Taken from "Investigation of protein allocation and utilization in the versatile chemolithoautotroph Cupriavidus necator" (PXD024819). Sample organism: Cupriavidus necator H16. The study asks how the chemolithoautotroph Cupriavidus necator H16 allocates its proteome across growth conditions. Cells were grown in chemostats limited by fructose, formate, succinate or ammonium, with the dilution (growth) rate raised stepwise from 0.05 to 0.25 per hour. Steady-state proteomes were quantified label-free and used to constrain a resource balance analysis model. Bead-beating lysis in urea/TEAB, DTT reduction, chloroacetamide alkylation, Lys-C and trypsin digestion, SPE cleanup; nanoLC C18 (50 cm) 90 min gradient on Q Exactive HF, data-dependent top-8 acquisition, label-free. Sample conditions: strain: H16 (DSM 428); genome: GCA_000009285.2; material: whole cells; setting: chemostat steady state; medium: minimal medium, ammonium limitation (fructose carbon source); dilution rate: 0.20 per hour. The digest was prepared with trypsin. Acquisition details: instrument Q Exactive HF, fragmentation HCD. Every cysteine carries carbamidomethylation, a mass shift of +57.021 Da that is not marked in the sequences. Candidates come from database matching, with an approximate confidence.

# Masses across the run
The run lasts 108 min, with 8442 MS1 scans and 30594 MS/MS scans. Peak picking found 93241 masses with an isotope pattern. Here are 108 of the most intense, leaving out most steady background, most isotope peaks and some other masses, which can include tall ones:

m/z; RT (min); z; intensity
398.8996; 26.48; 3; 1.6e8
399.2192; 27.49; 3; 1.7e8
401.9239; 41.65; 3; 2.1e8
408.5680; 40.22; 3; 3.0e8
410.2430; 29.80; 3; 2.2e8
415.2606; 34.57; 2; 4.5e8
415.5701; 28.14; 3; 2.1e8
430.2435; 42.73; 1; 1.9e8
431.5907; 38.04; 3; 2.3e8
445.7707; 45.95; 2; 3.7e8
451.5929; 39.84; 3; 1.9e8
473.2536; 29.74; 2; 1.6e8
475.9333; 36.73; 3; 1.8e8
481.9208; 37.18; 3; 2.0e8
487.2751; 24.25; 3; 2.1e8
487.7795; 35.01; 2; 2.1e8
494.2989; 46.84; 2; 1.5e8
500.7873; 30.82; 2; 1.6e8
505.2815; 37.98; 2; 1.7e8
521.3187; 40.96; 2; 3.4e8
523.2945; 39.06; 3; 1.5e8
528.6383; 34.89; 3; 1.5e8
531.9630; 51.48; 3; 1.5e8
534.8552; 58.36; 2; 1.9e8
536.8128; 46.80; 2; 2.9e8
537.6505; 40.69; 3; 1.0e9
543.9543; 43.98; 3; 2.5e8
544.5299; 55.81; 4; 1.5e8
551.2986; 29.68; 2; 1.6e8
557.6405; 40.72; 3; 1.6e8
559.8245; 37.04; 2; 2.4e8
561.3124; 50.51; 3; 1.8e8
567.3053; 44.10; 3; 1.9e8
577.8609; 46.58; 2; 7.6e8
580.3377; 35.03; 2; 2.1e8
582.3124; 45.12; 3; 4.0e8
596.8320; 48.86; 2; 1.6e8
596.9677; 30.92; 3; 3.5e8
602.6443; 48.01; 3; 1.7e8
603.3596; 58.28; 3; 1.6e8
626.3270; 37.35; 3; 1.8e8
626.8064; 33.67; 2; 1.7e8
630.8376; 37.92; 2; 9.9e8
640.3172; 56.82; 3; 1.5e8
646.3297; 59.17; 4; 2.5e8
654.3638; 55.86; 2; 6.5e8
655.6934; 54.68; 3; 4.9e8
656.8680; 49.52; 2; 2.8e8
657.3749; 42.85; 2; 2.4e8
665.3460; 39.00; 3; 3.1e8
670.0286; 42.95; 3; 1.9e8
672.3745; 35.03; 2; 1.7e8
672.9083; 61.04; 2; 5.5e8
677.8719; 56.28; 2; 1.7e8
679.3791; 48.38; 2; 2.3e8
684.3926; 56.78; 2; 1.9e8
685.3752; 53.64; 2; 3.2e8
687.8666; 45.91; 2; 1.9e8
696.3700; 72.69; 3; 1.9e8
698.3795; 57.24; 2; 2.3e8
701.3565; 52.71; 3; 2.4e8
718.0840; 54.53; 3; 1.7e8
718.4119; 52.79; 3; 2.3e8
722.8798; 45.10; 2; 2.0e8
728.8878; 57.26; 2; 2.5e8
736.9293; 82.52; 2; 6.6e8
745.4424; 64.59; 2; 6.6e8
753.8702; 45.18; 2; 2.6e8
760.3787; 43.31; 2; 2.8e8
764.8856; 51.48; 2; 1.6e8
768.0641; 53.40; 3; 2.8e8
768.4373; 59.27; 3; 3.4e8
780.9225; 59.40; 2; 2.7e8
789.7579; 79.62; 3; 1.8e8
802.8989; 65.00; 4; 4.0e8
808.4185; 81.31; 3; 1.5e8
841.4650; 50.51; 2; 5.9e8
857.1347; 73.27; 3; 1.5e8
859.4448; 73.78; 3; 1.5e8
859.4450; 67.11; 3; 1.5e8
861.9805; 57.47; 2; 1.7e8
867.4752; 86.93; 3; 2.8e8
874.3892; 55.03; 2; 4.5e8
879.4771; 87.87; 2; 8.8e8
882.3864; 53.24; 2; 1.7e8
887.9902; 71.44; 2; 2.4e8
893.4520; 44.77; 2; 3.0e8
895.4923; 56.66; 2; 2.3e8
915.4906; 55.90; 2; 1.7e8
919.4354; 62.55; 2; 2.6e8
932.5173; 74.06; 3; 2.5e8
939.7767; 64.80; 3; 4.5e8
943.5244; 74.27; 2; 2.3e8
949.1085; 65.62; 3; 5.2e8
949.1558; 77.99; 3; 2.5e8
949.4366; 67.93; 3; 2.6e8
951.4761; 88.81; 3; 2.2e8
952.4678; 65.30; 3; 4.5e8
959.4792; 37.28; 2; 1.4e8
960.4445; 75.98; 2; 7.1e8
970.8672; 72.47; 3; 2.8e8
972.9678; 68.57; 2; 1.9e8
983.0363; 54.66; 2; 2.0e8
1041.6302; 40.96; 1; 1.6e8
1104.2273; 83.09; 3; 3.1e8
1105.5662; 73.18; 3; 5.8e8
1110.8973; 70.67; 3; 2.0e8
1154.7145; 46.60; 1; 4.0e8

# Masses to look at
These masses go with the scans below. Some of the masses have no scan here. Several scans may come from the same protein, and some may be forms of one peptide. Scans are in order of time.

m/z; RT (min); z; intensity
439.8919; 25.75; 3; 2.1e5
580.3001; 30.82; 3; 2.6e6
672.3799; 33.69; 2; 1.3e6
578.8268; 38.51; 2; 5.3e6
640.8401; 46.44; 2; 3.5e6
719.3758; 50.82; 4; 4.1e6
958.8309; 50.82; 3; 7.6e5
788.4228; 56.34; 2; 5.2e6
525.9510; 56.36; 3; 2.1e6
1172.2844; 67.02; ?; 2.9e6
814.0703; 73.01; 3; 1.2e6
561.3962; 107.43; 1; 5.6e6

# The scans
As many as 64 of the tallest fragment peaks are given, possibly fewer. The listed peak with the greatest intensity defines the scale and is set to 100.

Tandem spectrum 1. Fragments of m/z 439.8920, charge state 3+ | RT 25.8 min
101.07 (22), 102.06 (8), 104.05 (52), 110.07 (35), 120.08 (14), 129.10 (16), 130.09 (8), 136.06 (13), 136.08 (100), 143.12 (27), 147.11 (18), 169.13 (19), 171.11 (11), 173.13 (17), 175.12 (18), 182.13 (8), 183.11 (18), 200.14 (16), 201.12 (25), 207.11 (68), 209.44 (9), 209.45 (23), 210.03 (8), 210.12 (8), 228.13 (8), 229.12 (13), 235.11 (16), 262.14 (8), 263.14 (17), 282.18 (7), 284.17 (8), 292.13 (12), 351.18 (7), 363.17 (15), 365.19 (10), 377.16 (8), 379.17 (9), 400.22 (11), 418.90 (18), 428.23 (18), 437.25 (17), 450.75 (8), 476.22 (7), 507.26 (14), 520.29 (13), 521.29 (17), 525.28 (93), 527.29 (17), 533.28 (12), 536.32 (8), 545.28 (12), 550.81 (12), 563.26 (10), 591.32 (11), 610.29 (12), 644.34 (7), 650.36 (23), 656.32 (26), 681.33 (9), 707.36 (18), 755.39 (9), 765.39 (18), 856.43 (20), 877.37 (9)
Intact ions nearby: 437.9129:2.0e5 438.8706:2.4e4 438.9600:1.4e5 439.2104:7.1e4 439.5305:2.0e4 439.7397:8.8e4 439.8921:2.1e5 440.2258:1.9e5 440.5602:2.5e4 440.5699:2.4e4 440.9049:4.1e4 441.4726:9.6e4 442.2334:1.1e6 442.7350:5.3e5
Explained peaks:
101.07  immonium Q
104.05  immonium M
110.07  immonium H
129.10  y1-H2O
130.09  y1-NH3
136.08  immonium Y
147.11  y1
173.13  VT-CO internal
183.11  VT-H2O internal
200.14  QV-CO internal
201.12  VT internal
207.11  a2
228.13  QV internal
235.11  b2
263.14  y5 2+
284.17  y2
292.13  YQ internal
363.17  b3
379.17  PSGH internal
428.23  y4
507.26  y5-H2O
525.28  y5
533.28  y10-H2O 2+
644.34  b6-H2O
656.32  y6
755.39  y7
856.43  y8
Match: AYQVTVMPSGHK
Match probability: 99%

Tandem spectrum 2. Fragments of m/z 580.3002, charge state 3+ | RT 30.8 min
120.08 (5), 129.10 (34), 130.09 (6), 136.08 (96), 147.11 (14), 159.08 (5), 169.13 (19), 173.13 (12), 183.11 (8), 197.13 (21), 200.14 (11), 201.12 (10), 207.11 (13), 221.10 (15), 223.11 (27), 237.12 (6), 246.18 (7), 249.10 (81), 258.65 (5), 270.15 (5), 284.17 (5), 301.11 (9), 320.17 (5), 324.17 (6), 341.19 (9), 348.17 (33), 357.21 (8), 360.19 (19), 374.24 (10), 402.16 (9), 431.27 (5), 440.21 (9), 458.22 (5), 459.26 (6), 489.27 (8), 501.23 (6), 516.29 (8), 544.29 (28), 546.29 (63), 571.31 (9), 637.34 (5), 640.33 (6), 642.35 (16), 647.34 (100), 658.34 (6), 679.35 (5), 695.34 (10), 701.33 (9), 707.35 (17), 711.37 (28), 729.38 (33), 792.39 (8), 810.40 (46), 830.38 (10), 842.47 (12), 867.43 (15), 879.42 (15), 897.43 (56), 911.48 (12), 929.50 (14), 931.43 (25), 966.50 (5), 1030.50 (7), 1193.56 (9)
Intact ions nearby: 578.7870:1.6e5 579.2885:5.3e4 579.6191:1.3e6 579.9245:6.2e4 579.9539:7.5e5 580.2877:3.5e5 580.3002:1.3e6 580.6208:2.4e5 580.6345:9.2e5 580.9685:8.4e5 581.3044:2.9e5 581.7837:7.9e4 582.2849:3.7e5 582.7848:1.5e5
Explained peaks:
129.10  y1-H2O
130.09  y1-NH3
136.08  immonium Y
147.11  y1
159.08  AS internal
173.13  SL-CO internal
183.11  b2-NH3
200.14  b2
201.12  SL internal
221.10  b4-NH3 2+
246.18  y2
301.11  GDQ internal
324.17  y6 2+
357.21  y3-NH3
374.24  y3
402.16  TGDQ internal
440.21  b4-H2O
458.22  b4
489.27  y4
546.29  y5
571.31  b5
642.35  b6
647.34  y6
711.37  b7-H2O
729.38  b7
792.39  y7-H2O
810.40  y7
842.47  b8
879.42  y8-H2O
897.43  y8
911.48  b9-H2O
929.50  b9
Match: AKEELASLSYTGDQVK
Match probability: 99%

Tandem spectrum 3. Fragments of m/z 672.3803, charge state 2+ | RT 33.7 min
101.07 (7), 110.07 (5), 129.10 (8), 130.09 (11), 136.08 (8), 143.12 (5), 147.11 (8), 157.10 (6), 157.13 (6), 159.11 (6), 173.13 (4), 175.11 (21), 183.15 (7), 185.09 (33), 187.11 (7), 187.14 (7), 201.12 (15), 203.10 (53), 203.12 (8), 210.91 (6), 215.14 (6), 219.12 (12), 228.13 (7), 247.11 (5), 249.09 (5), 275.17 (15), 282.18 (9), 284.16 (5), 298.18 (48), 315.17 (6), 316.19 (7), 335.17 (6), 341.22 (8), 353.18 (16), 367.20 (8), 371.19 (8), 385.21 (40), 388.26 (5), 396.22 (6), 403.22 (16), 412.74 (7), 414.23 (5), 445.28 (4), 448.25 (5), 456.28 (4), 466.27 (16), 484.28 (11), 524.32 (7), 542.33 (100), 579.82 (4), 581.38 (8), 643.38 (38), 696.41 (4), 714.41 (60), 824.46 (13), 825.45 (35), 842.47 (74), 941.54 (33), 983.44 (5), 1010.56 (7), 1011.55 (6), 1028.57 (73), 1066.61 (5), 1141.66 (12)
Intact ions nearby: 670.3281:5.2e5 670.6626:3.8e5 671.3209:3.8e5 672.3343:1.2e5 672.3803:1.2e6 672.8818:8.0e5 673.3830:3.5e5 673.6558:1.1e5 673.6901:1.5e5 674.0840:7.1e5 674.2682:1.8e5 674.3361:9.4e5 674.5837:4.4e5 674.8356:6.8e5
Explained peaks:
101.07  immonium Q
129.10  y1-H2O
130.09  y1-NH3
147.11  y1
159.11  SV-CO internal
175.11  a2
185.09  b2-H2O
187.11  SV internal
187.14  TI-CO internal
201.12  y2-NH3
203.10  b2
215.14  TI internal
228.13  VQ internal
275.17  y3
298.18  b3-H2O
315.17  SVQ internal
316.19  b3
385.21  b4-H2O
388.26  y4
396.22  PGLGA internal
403.22  b4
412.74  y9-H2O 2+
445.28  y5
484.28  b5-H2O
542.33  y6
643.38  y7
714.41  y8
824.46  y9-H2O
825.45  y9-NH3
842.47  y9
941.54  y10
1010.56  y11-H2O
1011.55  y11-NH3
1028.57  y11
1141.66  y12
Match: TTISVQATPGLGAK
Match probability: 99%

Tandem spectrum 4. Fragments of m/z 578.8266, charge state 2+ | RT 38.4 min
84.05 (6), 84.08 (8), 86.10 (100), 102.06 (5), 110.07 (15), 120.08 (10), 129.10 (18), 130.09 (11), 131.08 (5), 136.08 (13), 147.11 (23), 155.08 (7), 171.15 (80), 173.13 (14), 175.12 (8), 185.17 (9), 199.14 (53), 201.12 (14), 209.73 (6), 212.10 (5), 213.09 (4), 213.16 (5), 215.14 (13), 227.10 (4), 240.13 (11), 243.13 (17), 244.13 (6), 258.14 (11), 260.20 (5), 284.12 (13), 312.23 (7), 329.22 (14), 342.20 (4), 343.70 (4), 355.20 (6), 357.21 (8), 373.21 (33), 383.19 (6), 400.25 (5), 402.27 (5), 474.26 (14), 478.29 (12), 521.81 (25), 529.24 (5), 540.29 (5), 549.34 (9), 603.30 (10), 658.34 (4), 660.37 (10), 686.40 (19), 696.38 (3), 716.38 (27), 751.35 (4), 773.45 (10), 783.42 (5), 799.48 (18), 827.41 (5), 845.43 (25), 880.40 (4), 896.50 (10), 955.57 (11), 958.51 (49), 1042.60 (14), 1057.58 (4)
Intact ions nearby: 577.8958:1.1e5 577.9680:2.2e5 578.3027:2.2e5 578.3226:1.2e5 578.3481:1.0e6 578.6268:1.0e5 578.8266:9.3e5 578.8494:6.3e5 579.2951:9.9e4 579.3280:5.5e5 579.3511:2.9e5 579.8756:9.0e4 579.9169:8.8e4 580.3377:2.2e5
Explained peaks:
84.05  immonium E-H2O
84.08  immonium K-NH3
86.10  immonium L/I
102.06  immonium E
129.10  y1-H2O
130.09  y1-NH3
147.11  y1
171.15  a2
185.17  VL-CO internal
199.14  b2
213.16  VL internal
215.14  LE-CO internal
227.10  PE internal
243.13  LE internal
258.14  y2-H2O
312.23  b3
342.20  VLE internal
355.20  y3-H2O
373.21  y3
474.26  y4
603.30  y5
716.38  y6
827.41  y7-H2O
845.43  y7
958.51  y8
1057.58  y9
Match: VVLELETPEK
Match probability: 99%
Probably mixed in: ISGVIHFAALK (2+), giving b2 201.12, y2 260.20, b4 357.21, y4 402.27, y5 549.34, y6 686.40, y7 799.48, b9 896.50, y9 955.57, y10 1042.60

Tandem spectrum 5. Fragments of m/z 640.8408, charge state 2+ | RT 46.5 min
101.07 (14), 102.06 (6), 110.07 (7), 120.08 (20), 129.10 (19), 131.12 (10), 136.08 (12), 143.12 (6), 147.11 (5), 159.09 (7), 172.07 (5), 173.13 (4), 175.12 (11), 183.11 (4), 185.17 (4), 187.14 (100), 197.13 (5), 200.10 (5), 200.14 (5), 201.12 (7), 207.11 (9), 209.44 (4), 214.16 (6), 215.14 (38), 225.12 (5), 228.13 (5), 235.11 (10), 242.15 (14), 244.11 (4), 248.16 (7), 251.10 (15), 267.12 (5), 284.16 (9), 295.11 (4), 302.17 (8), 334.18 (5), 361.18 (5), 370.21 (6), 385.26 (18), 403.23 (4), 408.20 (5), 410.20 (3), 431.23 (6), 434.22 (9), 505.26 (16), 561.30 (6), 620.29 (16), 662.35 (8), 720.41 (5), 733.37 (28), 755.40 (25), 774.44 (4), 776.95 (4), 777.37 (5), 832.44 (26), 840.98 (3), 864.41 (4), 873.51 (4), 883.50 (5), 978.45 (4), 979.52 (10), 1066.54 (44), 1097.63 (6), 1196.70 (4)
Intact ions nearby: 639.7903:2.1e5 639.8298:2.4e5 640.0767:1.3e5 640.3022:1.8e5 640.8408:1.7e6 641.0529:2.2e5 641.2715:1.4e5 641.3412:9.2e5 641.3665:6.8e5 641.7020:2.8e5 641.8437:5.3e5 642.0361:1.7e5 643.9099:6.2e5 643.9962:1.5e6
Explained peaks:
102.06  immonium E
120.08  immonium F
129.10  y1-H2O
147.11  y1
173.13  LS-CO internal
183.11  LS-H2O internal
187.14  a2
197.13  b2-H2O
201.12  LS internal
207.11  SF-CO internal
215.14  b2
235.11  SF internal
248.16  y2
284.16  b3-H2O
302.17  b3
334.18  SFV internal
431.23  b4-H2O
434.22  y4
505.26  y5
620.29  y6
733.37  y7
832.44  y8
979.52  y9
1066.54  y10
Match: TLSFVLDAGETK
Match probability: 99%

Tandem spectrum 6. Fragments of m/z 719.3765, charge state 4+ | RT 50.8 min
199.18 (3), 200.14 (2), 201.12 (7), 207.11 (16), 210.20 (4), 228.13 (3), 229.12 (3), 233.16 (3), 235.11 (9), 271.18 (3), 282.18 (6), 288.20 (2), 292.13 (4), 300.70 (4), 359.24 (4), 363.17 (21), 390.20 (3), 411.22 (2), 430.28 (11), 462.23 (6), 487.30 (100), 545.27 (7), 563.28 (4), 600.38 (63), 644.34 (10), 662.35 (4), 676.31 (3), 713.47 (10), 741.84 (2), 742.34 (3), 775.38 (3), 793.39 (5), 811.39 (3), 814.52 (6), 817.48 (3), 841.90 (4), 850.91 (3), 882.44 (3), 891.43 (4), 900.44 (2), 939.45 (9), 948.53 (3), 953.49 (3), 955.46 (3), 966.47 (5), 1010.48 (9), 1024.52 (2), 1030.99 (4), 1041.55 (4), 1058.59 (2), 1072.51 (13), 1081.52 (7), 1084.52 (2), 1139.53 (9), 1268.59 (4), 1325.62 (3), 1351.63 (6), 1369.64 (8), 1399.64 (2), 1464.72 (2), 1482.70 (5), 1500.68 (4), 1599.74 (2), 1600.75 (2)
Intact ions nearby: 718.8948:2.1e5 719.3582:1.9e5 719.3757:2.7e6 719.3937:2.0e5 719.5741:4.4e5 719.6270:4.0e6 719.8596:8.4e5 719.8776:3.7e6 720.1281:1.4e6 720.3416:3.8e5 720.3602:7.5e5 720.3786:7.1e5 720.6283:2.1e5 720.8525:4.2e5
Compared with scan 1, this peptide measures about 1556.82 Da heavier. Recurring here: that scan's b2 and b3. Moved by the same mass, divided by the ion's charge: scan 1's y5 2+ to 1041.55 (y20 2+ here).
Explained peaks:
200.14  QV-CO internal
207.11  a2
228.13  QV internal
229.12  EV internal
235.11  b2
271.18  y2-NH3
288.20  y2
292.13  YQ internal
300.70  y6 2+
359.24  y3
363.17  b3
430.28  y4
462.23  b4
487.30  y5
545.27  b5-H2O
563.28  b5
600.38  y6
644.34  b6-H2O
662.35  b6
713.47  y7
775.38  b7-H2O
793.39  b7
814.52  y8
900.44  b17-NH3 2+
966.47  b18 2+
1030.99  b19 2+
1041.55  y20 2+
1058.59  y10
1072.51  b20-H2O 2+
1081.52  b20 2+
Match: AYQVTVMPSGHKFEVAADETILGAALR
Match probability: 99%
Probably mixed in: ISVEAGATWYWR (2+), giving b2 201.12, y5 811.39, y7 939.45, y8 1010.48, y9 1139.53, y11 1325.62

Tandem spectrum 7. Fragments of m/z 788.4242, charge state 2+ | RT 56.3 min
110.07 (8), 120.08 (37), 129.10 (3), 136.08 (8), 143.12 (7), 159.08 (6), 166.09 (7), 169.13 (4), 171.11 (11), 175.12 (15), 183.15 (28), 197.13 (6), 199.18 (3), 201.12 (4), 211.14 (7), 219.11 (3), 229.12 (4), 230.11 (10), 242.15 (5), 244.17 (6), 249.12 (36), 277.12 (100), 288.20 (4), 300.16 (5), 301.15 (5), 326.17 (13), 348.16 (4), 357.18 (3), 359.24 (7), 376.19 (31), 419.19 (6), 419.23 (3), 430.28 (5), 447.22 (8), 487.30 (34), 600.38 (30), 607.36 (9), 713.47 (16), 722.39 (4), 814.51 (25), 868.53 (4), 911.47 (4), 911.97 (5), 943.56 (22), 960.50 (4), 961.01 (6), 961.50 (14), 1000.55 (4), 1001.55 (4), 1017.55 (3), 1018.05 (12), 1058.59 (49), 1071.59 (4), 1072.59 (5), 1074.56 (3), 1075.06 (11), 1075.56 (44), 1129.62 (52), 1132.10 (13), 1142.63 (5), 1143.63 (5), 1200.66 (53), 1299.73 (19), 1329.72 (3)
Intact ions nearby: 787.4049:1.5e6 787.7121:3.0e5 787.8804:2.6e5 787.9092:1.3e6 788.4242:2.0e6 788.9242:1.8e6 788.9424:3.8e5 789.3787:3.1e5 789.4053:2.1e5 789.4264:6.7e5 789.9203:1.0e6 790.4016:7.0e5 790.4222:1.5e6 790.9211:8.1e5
Relative to scan 6, this peptide measures about 1298.64 Da lighter. Shared peaks include scan 6's y2, y3, y4, y5, y6, y7, y8 and y10.
Explained peaks:
120.08  immonium F
143.12  VA-CO internal
171.11  VA internal
175.12  y1
201.12  EV-CO internal
229.12  EV internal
242.15  VAA internal
249.12  a2
277.12  b2
288.20  y2
300.16  EVA internal
357.18  VAAD internal
359.24  y3
376.19  b3
419.23  a4
430.28  y4
447.22  b4
487.30  y5
600.38  y6
713.47  y7
814.51  y8
943.56  y9
1058.59  y10
1129.62  y11
1200.66  y12
1299.73  y13
Match: FEVAADETILGAALR
Match probability: 99%

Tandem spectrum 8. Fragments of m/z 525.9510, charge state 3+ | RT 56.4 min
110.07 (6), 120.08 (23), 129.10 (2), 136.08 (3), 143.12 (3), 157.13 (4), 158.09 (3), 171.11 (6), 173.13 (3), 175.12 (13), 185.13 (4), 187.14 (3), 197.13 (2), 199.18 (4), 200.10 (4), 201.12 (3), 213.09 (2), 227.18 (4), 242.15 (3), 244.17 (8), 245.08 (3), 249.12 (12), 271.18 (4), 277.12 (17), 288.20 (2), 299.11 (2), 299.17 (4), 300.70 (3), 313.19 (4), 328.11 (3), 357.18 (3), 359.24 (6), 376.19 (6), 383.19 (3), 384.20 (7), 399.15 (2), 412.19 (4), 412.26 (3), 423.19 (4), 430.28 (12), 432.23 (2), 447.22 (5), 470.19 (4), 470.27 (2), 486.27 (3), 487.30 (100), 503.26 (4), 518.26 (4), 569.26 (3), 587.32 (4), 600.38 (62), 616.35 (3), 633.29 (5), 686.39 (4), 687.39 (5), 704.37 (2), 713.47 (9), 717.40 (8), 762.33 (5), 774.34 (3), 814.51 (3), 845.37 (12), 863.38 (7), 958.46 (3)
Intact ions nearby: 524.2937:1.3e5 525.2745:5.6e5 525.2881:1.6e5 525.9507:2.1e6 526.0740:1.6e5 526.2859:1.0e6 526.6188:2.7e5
The same neutral mass as scan 7, in a different charge state and at about the same time. The peaks in common include that scan's y1, y2, y3, y4, y5, y6, y7 and y8.
Explained peaks:
120.08  immonium F
143.12  VA-CO internal
157.13  AL-CO internal
158.09  y1-NH3
171.11  VA internal
175.12  y1
185.13  AL internal
199.18  IL-CO internal
200.10  GAA internal
227.18  IL internal
242.15  VAA internal
245.08  DE internal
249.12  a2
271.18  y2-NH3
277.12  b2
288.20  y2
300.70  y6 2+
313.19  LGAA internal
357.18  VAAD internal
359.24  y3
376.19  b3
430.28  y4
447.22  b4
470.27  y5-NH3
487.30  y5
518.26  b5
600.38  y6
633.29  b6
713.47  y7
762.33  b7
814.51  y8
845.37  b8-H2O
863.38  b8
958.46  b9-H2O
Match: FEVAADETILGAALR
Match probability: 99%

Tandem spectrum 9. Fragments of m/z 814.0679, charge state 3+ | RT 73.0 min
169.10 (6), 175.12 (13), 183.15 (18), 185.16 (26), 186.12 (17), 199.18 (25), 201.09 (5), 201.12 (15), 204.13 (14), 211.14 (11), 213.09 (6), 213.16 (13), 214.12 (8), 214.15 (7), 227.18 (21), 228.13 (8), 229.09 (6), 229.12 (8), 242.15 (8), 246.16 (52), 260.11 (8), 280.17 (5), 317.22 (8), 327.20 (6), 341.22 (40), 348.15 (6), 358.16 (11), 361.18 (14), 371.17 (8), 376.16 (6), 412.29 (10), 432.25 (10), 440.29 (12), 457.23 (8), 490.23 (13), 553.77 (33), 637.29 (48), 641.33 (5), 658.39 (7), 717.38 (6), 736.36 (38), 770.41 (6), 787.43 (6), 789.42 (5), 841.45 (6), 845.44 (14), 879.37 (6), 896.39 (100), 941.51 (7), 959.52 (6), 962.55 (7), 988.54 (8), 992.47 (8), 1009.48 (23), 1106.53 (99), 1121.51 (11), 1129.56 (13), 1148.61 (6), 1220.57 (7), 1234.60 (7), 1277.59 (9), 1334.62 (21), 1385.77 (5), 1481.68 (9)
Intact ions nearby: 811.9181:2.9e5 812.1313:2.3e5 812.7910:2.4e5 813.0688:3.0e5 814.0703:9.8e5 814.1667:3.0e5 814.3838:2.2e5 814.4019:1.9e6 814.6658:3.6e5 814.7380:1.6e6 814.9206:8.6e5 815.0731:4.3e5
Explained peaks:
175.12  y1
183.15  PL-CO internal
186.12  NV-CO internal
199.18  a2
201.09  AE internal
211.14  PL internal
214.12  NV internal
227.18  b2
228.13  LN internal
229.09  GGN internal
246.16  y2
260.11  CV internal
327.20  LNV internal
341.22  b3
348.15  FAE internal
361.18  y3
371.17  PLC internal
376.16  FGGN internal
412.29  a4
440.29  b4
490.23  y4
553.77  y9 2+
637.29  y5
658.39  b6
736.36  y6
770.41  b7-NH3
787.43  b7
841.45  b8-NH3
879.37  y7-NH3
896.39  y7
941.51  b9-H2O
959.52  b9
1009.48  y8
1106.53  y9
1220.57  y10
1277.59  y11
1334.62  y12
1481.68  y13
Match: LLNVFAEATFGGNPLCVFEDAR
Match probability: 99%

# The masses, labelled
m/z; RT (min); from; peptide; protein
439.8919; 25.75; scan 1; AYQVTVMPSGHK; 2-Polyprenylphenol hydroxylase (Q0K7C2)
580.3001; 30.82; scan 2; AKEELASLSYTGDQVK; DUF2846 domain-containing protein (Q0K6B9)
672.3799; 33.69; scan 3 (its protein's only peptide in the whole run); TTISVQATPGLGAK; (S)-ureidoglycine aminohydrolase (Q0JYD5) (rests on one peptide)
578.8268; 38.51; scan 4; VVLELETPEK; DUF2846 domain-containing protein (Q0K6B9)
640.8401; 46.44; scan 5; TLSFVLDAGETK; DUF2846 domain-containing protein (Q0K6B9)
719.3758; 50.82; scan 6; AYQVTVMPSGHKFEVAADETILGAALR; 2-Polyprenylphenol hydroxylase (Q0K7C2)
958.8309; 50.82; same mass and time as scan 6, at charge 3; AYQVTVMPSGHKFEVAADETILGAALR; 2-Polyprenylphenol hydroxylase (Q0K7C2)
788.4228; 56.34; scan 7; FEVAADETILGAALR; 2-Polyprenylphenol hydroxylase (Q0K7C2)
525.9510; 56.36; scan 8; FEVAADETILGAALR; 2-Polyprenylphenol hydroxylase (Q0K7C2)
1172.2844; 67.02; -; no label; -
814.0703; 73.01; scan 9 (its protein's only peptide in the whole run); LLNVFAEATFGGNPLCVFEDAR; PhzF family phenazine biosynthesis protein (Q0K811) (rests on one peptide)
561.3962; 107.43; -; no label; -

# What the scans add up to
- Scans 1, 6, 7 and 8: 3 peptides of 2-Polyprenylphenol hydroxylase (H16_A3024, Q0K7C2). These scans cover residues 2-28 of its 352 residues.
- Scans 2, 4 and 5: 3 peptides of DUF2846 domain-containing protein (H16_A3383, Q0K6B9). These scans cover residues 97-108 and 123-148 of its 152 residues.